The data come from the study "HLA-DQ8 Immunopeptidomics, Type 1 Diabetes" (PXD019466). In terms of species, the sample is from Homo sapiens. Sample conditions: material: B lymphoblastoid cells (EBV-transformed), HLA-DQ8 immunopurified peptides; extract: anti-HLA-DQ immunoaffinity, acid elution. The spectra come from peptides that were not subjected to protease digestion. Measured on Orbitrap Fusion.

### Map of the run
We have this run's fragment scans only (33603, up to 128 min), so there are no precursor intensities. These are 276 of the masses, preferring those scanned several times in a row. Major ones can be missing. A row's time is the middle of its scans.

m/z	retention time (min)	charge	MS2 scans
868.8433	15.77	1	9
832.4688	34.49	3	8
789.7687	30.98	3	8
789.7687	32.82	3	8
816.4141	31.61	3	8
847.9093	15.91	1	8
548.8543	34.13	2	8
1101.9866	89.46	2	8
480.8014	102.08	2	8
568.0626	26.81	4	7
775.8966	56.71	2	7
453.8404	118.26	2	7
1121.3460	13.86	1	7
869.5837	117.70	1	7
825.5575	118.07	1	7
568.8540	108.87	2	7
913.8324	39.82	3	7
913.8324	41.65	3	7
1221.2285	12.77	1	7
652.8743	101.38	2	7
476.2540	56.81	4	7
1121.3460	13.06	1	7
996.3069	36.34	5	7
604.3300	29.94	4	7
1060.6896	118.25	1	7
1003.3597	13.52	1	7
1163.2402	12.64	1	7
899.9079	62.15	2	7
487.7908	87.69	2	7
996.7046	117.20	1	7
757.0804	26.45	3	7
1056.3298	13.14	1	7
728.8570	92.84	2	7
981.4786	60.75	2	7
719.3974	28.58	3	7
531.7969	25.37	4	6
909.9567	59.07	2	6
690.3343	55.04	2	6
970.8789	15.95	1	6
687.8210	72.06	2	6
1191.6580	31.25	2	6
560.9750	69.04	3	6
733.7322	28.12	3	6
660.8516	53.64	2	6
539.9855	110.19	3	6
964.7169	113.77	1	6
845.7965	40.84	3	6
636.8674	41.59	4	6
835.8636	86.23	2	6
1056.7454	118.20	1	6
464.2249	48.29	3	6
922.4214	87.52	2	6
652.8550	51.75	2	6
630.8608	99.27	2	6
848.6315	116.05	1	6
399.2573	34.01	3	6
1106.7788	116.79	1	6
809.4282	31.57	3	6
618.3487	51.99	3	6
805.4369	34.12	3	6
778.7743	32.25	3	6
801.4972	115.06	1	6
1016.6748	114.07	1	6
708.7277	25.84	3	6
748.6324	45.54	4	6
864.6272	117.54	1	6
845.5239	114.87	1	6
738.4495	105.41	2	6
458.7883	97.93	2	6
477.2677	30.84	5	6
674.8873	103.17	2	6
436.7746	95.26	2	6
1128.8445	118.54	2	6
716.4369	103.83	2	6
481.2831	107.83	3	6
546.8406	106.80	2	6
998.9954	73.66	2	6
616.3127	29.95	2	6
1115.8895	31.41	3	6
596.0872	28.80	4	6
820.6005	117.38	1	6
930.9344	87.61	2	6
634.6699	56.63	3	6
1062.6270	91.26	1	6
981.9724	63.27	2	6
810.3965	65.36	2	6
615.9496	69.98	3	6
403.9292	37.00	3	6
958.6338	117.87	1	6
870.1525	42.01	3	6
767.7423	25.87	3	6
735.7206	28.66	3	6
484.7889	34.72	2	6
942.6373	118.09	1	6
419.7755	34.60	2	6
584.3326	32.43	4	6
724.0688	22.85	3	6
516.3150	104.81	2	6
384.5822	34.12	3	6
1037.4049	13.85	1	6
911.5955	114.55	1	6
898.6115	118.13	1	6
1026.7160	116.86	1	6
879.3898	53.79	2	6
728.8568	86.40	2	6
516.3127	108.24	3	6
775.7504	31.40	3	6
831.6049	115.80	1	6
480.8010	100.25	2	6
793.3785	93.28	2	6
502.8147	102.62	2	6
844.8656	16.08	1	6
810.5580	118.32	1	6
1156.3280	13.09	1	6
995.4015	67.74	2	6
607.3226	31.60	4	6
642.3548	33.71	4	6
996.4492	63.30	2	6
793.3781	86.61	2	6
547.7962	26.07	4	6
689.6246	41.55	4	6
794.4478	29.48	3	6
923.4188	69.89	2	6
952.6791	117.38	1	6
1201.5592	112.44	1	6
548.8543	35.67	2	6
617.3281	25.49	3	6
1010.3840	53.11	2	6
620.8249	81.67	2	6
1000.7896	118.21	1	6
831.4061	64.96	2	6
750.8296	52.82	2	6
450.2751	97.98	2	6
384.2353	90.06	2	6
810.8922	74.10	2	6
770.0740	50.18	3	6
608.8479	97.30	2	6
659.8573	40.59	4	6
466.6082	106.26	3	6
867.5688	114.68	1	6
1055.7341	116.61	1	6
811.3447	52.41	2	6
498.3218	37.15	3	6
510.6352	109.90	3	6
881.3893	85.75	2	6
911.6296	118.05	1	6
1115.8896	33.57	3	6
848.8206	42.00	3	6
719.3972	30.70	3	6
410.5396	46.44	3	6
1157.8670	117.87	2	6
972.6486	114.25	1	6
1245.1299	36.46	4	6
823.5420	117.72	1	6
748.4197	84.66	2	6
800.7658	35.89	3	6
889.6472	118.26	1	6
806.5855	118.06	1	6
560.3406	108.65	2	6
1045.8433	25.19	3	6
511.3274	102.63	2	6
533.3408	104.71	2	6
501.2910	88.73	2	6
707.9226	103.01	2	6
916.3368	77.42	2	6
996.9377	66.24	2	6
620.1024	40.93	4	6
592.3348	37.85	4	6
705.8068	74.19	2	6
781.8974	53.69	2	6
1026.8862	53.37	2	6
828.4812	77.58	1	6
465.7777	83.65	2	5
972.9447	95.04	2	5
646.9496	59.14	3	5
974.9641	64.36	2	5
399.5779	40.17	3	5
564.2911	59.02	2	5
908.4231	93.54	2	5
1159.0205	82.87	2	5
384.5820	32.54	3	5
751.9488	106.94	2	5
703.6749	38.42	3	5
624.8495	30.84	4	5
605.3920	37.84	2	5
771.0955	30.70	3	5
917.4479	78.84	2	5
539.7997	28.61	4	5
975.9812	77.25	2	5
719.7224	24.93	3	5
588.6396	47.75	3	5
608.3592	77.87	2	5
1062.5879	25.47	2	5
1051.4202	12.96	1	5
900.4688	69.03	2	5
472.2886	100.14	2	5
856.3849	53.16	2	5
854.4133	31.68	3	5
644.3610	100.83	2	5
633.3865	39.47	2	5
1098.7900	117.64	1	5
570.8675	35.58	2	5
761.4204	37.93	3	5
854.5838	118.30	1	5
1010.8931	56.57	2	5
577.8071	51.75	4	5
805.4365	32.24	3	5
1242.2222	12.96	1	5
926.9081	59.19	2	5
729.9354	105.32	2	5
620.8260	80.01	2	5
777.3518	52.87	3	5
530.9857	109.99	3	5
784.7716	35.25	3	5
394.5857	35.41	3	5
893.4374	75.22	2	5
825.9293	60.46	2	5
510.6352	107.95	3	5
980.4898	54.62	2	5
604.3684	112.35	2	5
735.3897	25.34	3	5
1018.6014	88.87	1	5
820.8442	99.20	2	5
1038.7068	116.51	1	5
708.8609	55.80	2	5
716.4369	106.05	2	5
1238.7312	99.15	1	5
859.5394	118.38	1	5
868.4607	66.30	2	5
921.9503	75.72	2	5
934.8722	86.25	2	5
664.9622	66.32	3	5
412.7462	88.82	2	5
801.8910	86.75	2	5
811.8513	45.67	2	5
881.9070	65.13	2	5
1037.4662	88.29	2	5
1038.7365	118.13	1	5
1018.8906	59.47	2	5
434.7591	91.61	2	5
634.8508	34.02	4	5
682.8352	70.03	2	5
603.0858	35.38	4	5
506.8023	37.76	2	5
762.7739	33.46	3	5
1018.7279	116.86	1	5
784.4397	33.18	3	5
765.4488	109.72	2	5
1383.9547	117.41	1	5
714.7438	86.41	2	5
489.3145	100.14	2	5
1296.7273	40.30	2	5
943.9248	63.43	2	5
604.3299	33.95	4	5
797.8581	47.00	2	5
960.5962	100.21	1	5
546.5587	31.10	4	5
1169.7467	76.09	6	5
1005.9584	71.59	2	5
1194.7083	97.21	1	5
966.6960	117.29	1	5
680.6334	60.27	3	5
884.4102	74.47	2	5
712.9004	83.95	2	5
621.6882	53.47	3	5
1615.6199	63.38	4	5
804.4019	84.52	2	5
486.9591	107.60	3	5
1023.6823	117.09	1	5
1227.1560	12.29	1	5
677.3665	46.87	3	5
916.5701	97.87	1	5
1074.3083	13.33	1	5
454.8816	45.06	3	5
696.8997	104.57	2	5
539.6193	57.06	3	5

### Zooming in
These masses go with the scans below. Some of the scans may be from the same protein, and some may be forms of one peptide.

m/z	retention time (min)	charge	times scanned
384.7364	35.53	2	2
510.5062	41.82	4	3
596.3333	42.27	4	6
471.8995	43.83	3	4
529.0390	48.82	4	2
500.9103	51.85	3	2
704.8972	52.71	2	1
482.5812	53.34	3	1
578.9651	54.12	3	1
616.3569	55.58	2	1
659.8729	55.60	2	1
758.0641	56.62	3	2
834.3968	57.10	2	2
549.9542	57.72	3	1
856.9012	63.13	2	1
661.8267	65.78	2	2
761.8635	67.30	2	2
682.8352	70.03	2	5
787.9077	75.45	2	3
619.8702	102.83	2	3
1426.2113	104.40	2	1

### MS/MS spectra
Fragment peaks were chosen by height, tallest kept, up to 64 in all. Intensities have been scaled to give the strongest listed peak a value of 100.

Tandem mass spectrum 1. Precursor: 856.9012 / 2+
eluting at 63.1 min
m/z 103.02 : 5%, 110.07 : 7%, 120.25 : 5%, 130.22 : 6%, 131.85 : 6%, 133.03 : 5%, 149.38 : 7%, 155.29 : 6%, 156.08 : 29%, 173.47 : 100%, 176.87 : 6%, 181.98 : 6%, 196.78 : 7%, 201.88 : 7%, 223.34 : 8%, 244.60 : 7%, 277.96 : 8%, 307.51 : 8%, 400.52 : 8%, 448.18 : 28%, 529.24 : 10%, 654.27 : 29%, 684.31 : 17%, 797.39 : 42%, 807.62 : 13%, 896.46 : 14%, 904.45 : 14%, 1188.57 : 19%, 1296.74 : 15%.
Candidate peptides:
#1 (-17.03)-QPSTQEYVLHVYEH (99%)
Annotated peaks:
y6	797.39
y1	156.08
b6	654.27
y3	448.18
y9	1188.57
y5	684.31
y7	896.46
y4-18	529.24
imm(H)	110.07

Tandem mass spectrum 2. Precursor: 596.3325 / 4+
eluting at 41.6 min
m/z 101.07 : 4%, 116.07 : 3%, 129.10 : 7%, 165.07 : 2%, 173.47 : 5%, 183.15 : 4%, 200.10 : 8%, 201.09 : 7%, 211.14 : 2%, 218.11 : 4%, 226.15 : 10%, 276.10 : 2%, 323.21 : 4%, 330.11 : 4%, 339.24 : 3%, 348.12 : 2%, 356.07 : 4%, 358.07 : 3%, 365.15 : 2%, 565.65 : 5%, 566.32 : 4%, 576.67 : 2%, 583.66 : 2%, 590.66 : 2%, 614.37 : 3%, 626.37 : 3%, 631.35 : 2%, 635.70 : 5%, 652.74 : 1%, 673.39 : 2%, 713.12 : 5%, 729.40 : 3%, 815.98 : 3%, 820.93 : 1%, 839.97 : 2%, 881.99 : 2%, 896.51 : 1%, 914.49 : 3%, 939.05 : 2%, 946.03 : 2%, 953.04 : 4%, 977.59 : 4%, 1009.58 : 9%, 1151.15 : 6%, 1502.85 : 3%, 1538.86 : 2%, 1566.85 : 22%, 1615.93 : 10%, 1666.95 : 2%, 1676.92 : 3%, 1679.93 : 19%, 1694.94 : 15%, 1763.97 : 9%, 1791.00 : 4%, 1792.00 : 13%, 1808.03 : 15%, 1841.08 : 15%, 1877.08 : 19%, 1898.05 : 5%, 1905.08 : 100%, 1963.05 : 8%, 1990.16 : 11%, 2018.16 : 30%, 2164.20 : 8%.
Candidate peptides: not identified

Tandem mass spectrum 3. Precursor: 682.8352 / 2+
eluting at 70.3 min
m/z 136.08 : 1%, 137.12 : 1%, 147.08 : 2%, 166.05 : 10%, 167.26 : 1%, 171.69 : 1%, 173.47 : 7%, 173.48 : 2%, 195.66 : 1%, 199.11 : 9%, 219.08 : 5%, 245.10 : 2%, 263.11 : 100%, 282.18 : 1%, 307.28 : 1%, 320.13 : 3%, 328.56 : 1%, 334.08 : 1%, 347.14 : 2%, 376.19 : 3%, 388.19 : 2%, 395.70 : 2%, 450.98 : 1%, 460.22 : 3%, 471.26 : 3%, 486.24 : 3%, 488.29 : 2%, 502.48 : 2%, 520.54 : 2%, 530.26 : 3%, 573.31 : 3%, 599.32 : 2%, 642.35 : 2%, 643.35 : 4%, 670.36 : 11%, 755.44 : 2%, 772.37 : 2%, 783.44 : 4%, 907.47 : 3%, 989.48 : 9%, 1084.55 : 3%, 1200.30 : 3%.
Candidate peptides: no confident match

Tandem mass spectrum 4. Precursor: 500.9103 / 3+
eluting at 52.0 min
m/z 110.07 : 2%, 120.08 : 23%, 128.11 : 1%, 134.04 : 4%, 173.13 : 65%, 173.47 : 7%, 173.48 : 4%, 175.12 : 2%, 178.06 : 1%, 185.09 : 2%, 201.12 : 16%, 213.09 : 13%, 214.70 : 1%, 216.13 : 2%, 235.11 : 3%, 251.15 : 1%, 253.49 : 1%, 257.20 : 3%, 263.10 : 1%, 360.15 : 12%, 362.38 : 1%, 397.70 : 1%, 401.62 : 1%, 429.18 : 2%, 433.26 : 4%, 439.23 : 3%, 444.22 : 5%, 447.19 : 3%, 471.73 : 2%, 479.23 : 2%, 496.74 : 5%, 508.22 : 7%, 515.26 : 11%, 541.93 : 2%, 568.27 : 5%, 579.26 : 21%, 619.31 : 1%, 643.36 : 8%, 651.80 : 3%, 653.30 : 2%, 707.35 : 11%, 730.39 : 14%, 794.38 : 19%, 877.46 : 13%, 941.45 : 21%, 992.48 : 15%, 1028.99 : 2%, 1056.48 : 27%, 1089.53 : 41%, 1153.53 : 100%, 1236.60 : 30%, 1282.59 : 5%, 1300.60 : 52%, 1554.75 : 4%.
Candidate peptides:
#1 SIFPDFSKAGM(+15.99)ER (99%)
Annotated peaks:
y10	1153.53
a2	173.13
y11	1300.60
y10-64	1089.53
y11-64	1236.60
y9	1056.48
imm(F)	120.08
y5	579.26
y8	941.45
b7	794.38
b2	201.12
y9-64	992.48
y7-64	730.39
y8-64	877.46
internal PD	213.09
internal FPD	360.15
y5-64	515.26
b6	707.35
y6-64	643.36
y4	508.22
y10-18(2+)	568.27
y11-18	1282.59
y4-64	444.22
internal FS	235.11
internal PDFS	447.19
internal PD-28	185.09
y1	175.12
internal SK	216.13
y7(2+)	397.70
internal DF	263.10

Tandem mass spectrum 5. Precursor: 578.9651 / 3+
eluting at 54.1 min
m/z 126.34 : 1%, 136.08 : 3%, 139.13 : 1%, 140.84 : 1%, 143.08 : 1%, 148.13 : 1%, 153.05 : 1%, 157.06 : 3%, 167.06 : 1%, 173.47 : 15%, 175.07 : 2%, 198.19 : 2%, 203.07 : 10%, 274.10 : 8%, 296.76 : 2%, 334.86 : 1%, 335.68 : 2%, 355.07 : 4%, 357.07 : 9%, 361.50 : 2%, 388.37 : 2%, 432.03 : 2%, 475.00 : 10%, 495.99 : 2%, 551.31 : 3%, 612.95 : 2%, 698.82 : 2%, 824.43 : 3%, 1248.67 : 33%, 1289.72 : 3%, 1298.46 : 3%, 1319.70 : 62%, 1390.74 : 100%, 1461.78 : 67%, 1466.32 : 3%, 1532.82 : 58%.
Candidate peptides:
#1 SDAAAAFAGLSREEALR (90%)
Annotated peaks:
y13	1390.74
y14	1461.78
y12	1319.70
y15	1532.82
y11	1248.67
b2	203.07
b3	274.10
y16(2+)	824.43
y10(2+)	551.31
a2	175.07
internal AA	143.08

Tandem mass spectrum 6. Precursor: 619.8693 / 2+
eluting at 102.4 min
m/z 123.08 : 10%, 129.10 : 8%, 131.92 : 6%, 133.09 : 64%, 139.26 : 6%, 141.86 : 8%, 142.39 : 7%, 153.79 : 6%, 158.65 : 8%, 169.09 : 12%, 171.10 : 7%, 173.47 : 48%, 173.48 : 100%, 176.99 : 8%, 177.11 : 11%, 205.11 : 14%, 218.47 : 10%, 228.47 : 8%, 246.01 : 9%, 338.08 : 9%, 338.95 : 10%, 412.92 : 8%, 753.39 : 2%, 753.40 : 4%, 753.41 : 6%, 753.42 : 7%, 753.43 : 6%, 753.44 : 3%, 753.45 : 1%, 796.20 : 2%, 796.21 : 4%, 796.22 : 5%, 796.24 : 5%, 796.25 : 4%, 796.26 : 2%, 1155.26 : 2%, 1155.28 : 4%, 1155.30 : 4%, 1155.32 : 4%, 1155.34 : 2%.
Candidate peptides: unassigned

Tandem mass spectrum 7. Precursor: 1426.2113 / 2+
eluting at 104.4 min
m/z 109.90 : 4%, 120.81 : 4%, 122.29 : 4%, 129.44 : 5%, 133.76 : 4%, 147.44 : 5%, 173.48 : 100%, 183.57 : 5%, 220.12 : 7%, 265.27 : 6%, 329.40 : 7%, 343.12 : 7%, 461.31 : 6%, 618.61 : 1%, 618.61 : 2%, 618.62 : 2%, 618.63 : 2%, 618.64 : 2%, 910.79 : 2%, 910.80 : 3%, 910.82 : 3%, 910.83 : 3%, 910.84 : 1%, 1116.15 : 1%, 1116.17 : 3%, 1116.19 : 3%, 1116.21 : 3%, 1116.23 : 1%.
Candidate peptides: unassigned

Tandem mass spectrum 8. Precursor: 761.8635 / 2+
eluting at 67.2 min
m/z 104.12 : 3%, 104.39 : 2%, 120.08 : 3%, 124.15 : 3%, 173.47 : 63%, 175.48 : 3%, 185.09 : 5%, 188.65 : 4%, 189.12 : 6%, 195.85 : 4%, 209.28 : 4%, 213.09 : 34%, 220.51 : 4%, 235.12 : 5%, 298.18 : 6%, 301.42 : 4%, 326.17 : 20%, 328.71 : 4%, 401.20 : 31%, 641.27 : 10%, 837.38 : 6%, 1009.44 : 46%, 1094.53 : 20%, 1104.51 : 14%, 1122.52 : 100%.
Candidate peptides:
#1 HPGADYPVDGLPDLG (90%)
Annotated peaks:
b11	1122.52
b10	1009.44
internal PD	213.09
y4	401.20
internal LPD	326.17
a11	1094.53
b11-18	1104.51
b6	641.27
b8	837.38
y2	189.12
b2	235.12
internal PD-28	185.09

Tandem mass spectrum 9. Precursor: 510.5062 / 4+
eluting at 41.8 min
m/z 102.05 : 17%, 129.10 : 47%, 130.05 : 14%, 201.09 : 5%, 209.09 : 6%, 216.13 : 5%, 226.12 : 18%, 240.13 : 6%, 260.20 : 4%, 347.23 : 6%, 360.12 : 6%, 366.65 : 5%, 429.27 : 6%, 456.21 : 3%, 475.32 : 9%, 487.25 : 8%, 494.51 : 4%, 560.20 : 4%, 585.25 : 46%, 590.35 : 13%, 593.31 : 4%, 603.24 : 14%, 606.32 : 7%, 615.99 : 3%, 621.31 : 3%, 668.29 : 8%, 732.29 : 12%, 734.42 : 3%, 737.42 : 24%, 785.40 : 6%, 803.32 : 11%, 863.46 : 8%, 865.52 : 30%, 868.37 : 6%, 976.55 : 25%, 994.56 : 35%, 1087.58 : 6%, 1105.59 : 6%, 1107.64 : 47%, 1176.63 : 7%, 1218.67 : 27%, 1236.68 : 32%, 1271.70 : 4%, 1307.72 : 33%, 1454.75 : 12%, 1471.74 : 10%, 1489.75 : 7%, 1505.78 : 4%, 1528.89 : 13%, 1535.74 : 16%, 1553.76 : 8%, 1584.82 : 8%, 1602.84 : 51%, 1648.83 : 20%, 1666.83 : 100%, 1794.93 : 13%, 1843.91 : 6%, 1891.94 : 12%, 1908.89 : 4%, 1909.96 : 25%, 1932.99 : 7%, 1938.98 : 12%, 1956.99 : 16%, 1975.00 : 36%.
Candidate peptides:
#1 (+42.01)-SDKPDM(+15.99)AEIEKFDKSKL (99%)
Annotated peaks:
y14	1666.83
y14-64	1602.84
y9	1107.64
b5	585.25
y8	994.56
y11	1307.72
y10	1236.68
y7	865.52
y10-18	1218.67
y16	1909.96
y8-18	976.55
y6	737.42
y14-18	1648.83
a1	102.05
b1	130.05
y15	1794.93
y5	590.35
y16-18	1891.94
b6	732.29
y12	1454.75
b7	803.32
y4	475.32
b6-64	668.29
b16-64	1843.91
b8-64	868.37
internal PDM(+15.99)	360.12
y13(2+)	785.40
y3	347.23
internal KS	216.13
internal AE	201.09
b6(2+)	366.65
internal PDM(+15.99)AE	560.20
y2	260.20
y13-64	1505.78
precursor-64(4+)	494.51
internal DKPD	456.21

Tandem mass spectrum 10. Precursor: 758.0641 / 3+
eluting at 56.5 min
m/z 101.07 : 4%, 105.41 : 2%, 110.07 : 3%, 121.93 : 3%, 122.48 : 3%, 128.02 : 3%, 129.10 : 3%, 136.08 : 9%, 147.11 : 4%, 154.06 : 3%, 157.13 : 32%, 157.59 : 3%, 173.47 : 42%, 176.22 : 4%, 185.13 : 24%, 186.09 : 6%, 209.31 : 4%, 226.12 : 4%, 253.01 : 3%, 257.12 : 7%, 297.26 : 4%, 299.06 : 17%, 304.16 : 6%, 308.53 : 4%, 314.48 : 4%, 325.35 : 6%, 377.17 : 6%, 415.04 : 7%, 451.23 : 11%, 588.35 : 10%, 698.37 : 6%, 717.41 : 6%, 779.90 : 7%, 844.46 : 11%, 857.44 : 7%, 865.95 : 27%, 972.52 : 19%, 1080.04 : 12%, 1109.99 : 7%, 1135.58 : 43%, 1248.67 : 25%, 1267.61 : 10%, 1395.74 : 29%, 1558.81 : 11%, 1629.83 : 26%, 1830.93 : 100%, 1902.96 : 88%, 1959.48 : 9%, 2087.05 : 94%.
Candidate peptides:
#1 LAGQATTAYFLYQQQGRLDK (99%)
Annotated peaks:
y16	1902.96
y9	1135.58
a2	157.13
y11	1395.74
y14(2+)	865.95
y13	1629.83
y10	1248.67
b2	185.13
y8	972.52
y19(2+)	1080.04
y7	844.46
y12	1558.81
y5	588.35
imm(Y)	136.08
internal QQ	257.12
y14-17(2+)	857.44
y12(2+)	779.90
y11(2+)	698.37
internal GQ	186.09
imm(Q)	101.07
y1	147.11
y1-18	129.10

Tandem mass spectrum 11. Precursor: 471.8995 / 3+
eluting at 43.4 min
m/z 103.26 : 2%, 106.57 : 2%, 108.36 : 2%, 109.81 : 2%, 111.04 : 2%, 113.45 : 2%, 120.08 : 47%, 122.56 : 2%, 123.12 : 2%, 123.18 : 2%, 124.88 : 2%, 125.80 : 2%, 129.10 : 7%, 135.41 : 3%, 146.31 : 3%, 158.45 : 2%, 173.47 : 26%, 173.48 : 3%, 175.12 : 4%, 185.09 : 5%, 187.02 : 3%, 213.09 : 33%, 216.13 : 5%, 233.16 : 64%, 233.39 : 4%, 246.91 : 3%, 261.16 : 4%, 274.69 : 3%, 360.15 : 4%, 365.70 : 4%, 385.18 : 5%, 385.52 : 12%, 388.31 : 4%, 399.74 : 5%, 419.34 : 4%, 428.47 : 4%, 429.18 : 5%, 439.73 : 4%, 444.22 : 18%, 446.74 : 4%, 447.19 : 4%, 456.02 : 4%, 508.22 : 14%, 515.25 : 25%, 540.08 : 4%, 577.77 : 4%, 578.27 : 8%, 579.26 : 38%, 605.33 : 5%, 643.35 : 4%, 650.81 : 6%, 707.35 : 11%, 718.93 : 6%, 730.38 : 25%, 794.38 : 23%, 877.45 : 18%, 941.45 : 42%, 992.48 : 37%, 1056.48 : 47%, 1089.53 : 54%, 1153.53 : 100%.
Relative to scan 4, this peptide measures about 87.03 Da lighter. Recurring here: that scan's y1, y4, y5, y8, y9 and y10.
Candidate peptides:
#1 IFPDFSKAGM(+15.99)ER (99%)
Annotated peaks:
y10	1153.53
a2	233.16
y10-64	1089.53
y9	1056.48
imm(F)	120.08
y8	941.45
y5	579.26
y9-64	992.48
internal PD	213.09
y5-64	515.25
y7-64	730.38
y7	794.38
y4-64	444.22
y8-64	877.45
y4	508.22
precursor(2+)	707.35
y11(2+)	650.81
y10(3+)	385.18
internal PD-28	185.09
internal SK	216.13
y6-64	643.35
internal PDFS	447.19
y1	175.12
internal FPD	360.15
b2	261.16

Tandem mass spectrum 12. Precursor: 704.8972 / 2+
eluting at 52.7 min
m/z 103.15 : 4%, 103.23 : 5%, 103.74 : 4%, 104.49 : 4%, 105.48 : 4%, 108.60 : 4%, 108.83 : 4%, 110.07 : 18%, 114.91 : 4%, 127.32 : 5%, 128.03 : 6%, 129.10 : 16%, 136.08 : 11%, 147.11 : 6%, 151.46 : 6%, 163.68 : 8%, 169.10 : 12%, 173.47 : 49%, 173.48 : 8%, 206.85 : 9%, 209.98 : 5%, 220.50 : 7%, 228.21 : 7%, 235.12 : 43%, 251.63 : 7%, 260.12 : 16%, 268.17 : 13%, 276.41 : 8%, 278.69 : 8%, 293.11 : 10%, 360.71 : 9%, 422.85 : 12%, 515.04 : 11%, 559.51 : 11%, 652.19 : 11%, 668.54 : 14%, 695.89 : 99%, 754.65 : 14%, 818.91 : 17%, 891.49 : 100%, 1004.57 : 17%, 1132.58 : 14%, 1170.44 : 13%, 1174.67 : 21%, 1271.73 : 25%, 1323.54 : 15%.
Candidate peptides:
#1 HPAVLPIYEELK (90%)
Annotated peaks:
y7	891.49
precursor-18(2+)	695.89
b2	235.12
y11	1271.73
y10	1174.67
imm(H)	110.07
y8	1004.57
y1-18	129.10
internal PAV	268.17
internal PA	169.10
imm(Y)	136.08
internal YE	293.11
y1	147.11

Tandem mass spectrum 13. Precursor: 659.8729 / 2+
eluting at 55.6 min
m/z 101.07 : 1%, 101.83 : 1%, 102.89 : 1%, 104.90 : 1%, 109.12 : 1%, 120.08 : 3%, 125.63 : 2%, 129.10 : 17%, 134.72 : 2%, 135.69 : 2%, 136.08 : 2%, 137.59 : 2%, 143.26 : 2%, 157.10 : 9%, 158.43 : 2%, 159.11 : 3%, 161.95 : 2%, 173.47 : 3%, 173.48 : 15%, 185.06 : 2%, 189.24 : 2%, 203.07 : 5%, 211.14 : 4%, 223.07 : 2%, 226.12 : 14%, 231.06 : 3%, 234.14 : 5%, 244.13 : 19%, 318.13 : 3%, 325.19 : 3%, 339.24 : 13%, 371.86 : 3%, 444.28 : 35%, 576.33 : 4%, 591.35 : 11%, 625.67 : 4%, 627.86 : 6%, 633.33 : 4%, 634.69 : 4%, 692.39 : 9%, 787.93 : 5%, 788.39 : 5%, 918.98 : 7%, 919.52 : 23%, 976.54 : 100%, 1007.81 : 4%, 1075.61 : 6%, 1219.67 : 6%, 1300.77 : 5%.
Candidate peptides:
#1 VGSVGGAVTFPLKS (99%)
Annotated peaks:
y10	976.54
y4	444.28
y9	919.52
b3	244.13
a2	129.10
b3-18	226.12
internal PLK	339.24
y5	591.35
b2	157.10
y6	692.39
y11	1075.61
y13	1219.67
y2	234.14
internal PL	211.14
b4-18	325.19
imm(F)	120.08

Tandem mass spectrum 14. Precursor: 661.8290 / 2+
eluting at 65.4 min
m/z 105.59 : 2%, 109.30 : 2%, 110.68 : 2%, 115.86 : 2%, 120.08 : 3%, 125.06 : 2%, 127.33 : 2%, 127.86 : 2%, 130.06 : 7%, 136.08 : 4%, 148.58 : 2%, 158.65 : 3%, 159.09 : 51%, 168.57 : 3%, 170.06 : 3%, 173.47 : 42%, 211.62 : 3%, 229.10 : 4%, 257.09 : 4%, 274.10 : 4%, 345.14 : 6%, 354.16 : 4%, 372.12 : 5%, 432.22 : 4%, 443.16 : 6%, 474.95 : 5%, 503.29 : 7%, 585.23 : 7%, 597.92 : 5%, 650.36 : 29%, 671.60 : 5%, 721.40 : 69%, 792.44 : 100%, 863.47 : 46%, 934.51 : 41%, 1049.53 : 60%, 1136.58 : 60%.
Candidate peptides:
#1 WSDAAAAFAGLSR (99%)
Annotated peaks:
y8	792.44
y7	721.40
y11	1049.53
y12	1136.58
imm(W)	159.09
y9	863.47
y10	934.51
y6	650.36
y5	503.29
internal SDAA	345.14
internal SDA	274.10
imm(F)	120.08

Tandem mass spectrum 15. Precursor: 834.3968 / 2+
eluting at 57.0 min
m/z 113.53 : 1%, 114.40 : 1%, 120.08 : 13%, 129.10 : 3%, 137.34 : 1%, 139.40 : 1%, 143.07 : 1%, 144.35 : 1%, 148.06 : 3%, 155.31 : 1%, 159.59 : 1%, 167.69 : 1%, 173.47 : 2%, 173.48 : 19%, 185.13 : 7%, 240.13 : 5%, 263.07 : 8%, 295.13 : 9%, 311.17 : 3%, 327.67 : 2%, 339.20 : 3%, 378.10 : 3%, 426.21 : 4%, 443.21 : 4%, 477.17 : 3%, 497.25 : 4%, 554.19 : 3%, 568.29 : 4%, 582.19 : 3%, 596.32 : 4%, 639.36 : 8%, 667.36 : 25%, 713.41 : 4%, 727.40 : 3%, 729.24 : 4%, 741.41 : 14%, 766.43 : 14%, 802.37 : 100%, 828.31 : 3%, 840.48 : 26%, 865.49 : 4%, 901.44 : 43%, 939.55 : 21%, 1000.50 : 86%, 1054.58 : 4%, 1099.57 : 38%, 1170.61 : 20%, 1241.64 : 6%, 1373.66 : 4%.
Candidate peptides:
#1 IAEEKGLVVDM(+15.99)DGFE (99%)
Annotated peaks:
b8	840.48
b9	939.55
b7	741.41
imm(F)	120.08
y2	295.13
b2	185.13
b10	1054.58
b13	1373.66
a7	713.41
y6	729.24
b4	443.21
internal DM(+15.99)D	378.10
y7	828.31
internal VDM(+15.99)D	477.17
y1	148.06

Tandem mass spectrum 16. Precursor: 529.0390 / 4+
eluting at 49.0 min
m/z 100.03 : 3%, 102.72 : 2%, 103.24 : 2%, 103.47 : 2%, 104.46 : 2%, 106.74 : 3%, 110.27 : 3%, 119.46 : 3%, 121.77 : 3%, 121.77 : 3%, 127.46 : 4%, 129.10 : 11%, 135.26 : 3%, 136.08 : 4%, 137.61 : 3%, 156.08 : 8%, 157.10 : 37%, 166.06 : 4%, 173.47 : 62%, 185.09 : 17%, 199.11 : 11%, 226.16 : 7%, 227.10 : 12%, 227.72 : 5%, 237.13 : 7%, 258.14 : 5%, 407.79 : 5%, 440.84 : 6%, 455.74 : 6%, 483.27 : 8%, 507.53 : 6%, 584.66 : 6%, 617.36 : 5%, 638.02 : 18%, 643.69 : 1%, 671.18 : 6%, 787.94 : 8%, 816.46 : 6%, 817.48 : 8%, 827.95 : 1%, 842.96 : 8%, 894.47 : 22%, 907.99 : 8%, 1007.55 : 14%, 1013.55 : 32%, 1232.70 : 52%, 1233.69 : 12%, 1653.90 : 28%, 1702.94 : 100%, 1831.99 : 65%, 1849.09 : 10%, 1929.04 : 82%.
Candidate peptides:
#1 SPPEAGTQLPKIIFSRDEK (99%)
Annotated peaks:
y15	1702.94
y17	1929.04
y16	1831.99
y10	1232.70
a2	157.10
y18(2+)	1013.55
y7	894.47
b2	185.09
y8	1007.55
internal PE	227.10
internal PE-28	199.11
y1-18	129.10
y15-18(2+)	842.96
y13(2+)	787.94
y16-17(2+)	907.99
internal PK	226.16
y14(2+)	816.46
y2-18	258.14
y17(3+)	643.69

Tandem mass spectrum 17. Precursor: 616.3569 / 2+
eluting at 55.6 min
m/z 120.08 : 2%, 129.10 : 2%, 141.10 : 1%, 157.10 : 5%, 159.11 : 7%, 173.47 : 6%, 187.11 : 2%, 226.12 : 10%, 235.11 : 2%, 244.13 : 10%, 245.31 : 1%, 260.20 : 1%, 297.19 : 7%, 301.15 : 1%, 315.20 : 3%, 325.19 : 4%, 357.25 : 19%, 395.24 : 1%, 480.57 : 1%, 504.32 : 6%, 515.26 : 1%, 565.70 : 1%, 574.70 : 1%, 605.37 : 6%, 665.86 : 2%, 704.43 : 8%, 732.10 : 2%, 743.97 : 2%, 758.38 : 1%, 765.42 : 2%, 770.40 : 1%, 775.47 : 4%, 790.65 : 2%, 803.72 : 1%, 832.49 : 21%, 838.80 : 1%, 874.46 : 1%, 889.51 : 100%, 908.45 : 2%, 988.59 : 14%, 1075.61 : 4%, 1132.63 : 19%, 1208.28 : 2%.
Against scan 13, the neutral mass is about 87.03 Da lighter. The peaks in common include scan 13's b2 and b3. Moved by the same mass: that scan's y4 to 357.25 (y3 here), y5 to 504.32 (y4 here), y6 to 605.37 (y5 here), y9 to 832.49 (y8 here), y10 to 889.51 (y9 here).
Candidate peptides:
#1 VGSVGGAVTFPLK (99%)
Annotated peaks:
y9	889.51
y8	832.49
y12	1132.63
y3	357.25
y10	988.59
b3-18	226.12
b3	244.13
y6	704.43
internal SV-28	159.11
y5	605.37
y4	504.32
b2	157.10
y11	1075.61
y7	775.47
b4-18	325.19
imm(F)	120.08
a2	129.10
internal SV	187.11
internal GSVG	301.15
y2	260.20

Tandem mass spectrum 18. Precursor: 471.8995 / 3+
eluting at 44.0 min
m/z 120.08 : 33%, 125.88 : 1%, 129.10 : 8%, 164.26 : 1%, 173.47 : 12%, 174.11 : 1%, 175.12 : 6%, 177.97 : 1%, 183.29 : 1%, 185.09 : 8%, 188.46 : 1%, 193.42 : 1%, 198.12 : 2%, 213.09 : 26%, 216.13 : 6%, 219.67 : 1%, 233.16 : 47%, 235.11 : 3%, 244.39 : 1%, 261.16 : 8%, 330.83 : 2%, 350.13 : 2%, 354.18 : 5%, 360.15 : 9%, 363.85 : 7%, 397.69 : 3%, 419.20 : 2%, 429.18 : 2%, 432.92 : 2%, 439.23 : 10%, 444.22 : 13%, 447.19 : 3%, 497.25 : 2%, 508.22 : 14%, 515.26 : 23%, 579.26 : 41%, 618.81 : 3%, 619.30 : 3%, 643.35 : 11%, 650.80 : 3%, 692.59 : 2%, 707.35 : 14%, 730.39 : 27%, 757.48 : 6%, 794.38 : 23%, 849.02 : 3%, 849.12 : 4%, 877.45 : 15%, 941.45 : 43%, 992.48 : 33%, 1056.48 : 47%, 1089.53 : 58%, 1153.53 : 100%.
The same precursor as scan 11. The peaks in common include scan 11's y1, y4, y5, y7, y8, y9, y10 and y11(2+).
Candidate peptides:
#1 IFPDFSKAGM(+15.99)ER (99%)
Annotated peaks:
y10	1153.53
y10-64	1089.53
a2	233.16
y9	1056.48
y8	941.45
y5	579.26
imm(F)	120.08
y9-64	992.48
y7-64	730.39
internal PD	213.09
y7	794.38
y5-64	515.26
y8-64	877.45
y4	508.22
y4-64	444.22
y6-64	643.35
internal FPD	360.15
internal PD-28	185.09
b2	261.16
internal SK	216.13
y1	175.12
y6(2+)	354.18
internal PDFS	447.19
y11(2+)	650.80
y7(2+)	397.69
internal FS	235.11
internal DFS	350.13
internal SK-18	198.12

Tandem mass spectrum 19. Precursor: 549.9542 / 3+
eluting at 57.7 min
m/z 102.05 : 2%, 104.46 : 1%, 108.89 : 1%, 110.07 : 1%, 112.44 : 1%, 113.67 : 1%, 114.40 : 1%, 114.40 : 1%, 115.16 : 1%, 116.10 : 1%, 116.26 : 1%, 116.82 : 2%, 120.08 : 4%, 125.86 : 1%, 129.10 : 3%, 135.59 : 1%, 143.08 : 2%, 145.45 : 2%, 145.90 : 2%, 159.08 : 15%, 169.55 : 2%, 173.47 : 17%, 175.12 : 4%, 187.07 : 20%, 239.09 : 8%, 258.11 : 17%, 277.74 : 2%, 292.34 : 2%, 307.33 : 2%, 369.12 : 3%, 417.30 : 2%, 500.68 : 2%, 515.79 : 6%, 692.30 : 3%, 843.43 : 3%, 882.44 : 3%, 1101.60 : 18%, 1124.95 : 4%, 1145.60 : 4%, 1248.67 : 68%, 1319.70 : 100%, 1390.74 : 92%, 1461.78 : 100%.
Compared with scan 5, the neutral mass is about 87.03 Da lighter. Shared peaks include that scan's y11, y12, y13 and y14. Moved by the same mass: that scan's b3 to 187.07 (b2 here).
Candidate peptides:
#1 DAAAAFAGLSREEALR (90%)
Annotated peaks:
y12	1319.70
y14	1461.78
y13	1390.74
y11	1248.67
b2	187.07
y10	1101.60
b3	258.11
a2	159.08
y9(2+)	515.79
y1	175.12
imm(F)	120.08
y7-17	843.43
internal AA	143.08
imm(E)	102.05

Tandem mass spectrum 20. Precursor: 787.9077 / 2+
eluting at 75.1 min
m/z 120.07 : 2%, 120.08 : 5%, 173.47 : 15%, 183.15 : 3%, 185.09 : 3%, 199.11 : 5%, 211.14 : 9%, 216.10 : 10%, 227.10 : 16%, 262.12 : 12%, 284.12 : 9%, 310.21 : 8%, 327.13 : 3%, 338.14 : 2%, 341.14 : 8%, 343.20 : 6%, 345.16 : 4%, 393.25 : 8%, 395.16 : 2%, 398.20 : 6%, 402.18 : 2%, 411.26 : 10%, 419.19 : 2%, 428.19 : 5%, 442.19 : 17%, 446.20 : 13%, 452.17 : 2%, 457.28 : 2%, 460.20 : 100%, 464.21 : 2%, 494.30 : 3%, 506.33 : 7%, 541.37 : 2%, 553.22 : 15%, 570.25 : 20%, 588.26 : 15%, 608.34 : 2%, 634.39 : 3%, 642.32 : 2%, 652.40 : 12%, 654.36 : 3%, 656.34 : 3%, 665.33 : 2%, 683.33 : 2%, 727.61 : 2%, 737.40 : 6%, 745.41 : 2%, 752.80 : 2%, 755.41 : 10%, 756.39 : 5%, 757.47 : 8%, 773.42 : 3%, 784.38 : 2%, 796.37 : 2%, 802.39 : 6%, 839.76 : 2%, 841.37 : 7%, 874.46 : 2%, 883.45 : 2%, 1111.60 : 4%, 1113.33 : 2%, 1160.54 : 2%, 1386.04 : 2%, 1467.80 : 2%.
Candidate peptides:
#1 FNTTPLVTIQPEGGT (99%)
Annotated peaks:
y5	460.20
y6-18	570.25
y5-18	442.19
internal PE	227.10
y6	588.26
b4-18	446.20
b2	262.12
internal PLVTIQ	652.40
b7-18	755.41
internal TPLV	411.26
y3-18	216.10
internal PEG	284.12
internal PL	211.14
internal PLV	310.21
internal PEGG	341.14
y8	802.39
internal TIQ	343.20
imm(F)	120.08
internal TP	199.11
b7-17	756.39
b3-18	345.16
y11	1111.60
b7	773.42
internal PL-28	183.15
b6-18	656.34
y8-18	784.38
y9-18	883.45
y1	120.07
b8	874.46
b4	464.21

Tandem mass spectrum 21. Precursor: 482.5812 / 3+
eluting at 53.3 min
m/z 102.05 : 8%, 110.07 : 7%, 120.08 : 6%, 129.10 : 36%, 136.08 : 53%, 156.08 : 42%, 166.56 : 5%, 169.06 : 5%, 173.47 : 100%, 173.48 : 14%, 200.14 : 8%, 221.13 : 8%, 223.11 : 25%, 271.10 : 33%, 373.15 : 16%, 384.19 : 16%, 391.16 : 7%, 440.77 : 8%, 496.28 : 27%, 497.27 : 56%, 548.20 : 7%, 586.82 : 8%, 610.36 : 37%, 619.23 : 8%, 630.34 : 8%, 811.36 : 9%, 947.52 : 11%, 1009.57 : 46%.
Candidate peptides:
#1 EGSYEAAKILLDH (50%)
#2 EGSYEAAKLLLDH (50%)
Annotated peaks, assuming the first:
y4	497.27
imm(Y)	136.08
y9	1009.57
y1	156.08
y5	610.36
y2	271.10
y9-18(2+)	496.28
y3	384.19
internal AK	200.14
a1	102.05
b6-18	619.23
y8(2+)	440.77
y10(2+)	586.82
y11(2+)	630.34
b5-18	548.20
imm(H)	110.07
b2-18	169.06

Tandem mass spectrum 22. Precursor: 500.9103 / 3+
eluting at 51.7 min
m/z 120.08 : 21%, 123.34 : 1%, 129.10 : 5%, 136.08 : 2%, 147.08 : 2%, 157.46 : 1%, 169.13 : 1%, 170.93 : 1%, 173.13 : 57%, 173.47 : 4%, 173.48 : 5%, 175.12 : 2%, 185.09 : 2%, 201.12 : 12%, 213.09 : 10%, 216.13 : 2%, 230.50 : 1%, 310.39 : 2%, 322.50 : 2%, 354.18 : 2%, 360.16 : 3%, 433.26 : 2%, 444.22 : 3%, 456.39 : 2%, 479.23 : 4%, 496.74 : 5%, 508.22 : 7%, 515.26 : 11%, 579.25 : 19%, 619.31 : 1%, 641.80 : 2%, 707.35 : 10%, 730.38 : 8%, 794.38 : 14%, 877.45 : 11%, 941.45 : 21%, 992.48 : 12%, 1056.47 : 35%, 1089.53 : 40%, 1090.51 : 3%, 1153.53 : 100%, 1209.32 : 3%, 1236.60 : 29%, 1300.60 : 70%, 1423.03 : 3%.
Same precursor as scan 4 and at about the same time. The peaks in common include scan 4's b2, y1, y4, y5, y8, y9, y10 and y11.
Candidate peptides:
#1 SIFPDFSKAGM(+15.99)ER (99%)
Annotated peaks:
y10	1153.53
y11	1300.60
a2	173.13
y10-64	1089.53
y9	1056.47
y11-64	1236.60
y8	941.45
imm(F)	120.08
y5	579.25
y9-64	992.48
b2	201.12
y8-64	877.45
y5-64	515.26
internal PD	213.09
y7-64	730.38
y4	508.22
internal FPD	360.16
y4-64	444.22
y1	175.12
y11-18(2+)	641.80
y6(2+)	354.18
internal PD-28	185.09
internal SK	216.13

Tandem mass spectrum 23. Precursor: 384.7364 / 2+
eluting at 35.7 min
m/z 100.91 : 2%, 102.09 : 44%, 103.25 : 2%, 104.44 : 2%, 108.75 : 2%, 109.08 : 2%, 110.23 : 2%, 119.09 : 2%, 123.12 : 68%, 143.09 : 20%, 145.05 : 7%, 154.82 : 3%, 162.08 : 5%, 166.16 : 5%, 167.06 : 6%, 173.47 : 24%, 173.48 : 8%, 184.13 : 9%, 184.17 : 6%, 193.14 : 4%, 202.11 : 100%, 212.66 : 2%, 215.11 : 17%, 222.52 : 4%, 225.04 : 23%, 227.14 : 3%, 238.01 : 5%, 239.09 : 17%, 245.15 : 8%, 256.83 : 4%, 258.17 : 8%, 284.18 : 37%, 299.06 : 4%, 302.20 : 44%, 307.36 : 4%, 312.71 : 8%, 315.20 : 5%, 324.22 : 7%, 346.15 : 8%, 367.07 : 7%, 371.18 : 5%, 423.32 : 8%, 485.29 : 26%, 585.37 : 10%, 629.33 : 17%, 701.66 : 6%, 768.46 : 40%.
Candidate peptides: no confident match

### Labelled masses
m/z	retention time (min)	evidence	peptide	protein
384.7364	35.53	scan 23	no label	-
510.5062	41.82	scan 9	(+42.01)-SDKPDM(+15.99)AEIEKFDKSKL	TMSB4X
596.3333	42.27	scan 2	no label	-
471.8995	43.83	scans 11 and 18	IFPDFSKAGM(+15.99)ER	CD83
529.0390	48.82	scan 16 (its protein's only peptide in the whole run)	SPPEAGTQLPKIIFSRDEK	GPR107 (rests on one peptide)
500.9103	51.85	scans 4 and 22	SIFPDFSKAGM(+15.99)ER	CD83
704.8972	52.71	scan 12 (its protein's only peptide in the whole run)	HPAVLPIYEELK	SLC38A2 (rests on one peptide)
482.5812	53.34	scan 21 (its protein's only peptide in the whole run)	EGSYEAAKILLDH (I or L uncertain)	NOTCH2 (or a close relative) (rests on one peptide)
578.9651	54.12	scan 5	SDAAAAFAGLSREEALR	IL4I1
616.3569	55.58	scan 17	VGSVGGAVTFPLK	SLAMF7
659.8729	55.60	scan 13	VGSVGGAVTFPLKS	SLAMF7
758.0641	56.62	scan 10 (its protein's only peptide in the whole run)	LAGQATTAYFLYQQQGRLDK	CD74 (rests on one peptide)
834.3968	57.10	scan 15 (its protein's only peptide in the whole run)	IAEEKGLVVDM(+15.99)DGFE	AARS1 (rests on one peptide)
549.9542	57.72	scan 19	DAAAAFAGLSREEALR	IL4I1
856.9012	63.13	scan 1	(-17.03)-QPSTQEYVLHVYEH	SLAMF7
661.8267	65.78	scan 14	WSDAAAAFAGLSR	IL4I1
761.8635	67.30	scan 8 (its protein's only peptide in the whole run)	HPGADYPVDGLPDLG	CTNNB1 (rests on one peptide)
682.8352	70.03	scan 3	no label	-
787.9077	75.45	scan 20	FNTTPLVTIQPEGGT	SLAMF7
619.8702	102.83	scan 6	no label	-
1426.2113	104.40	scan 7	no label	-

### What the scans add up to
- Scans 1, 13, 17 and 20: 4 peptides of SLAM family member 7 (SLAMF7, Q9NQ25). These scans cover residues 30-43, 55-69 and 114-127 of its 335 residues.
- Scans 4, 11, 18 and 22: 2 peptides of CD83 antigen (CD83, Q01151). These scans cover residues 170-182 of its 205 residues.
- Scans 5, 14 and 19: 3 peptides of L-amino-acid oxidase (IL4I1, Q96RQ9). These scans cover residues 400-417 of its 567 residues.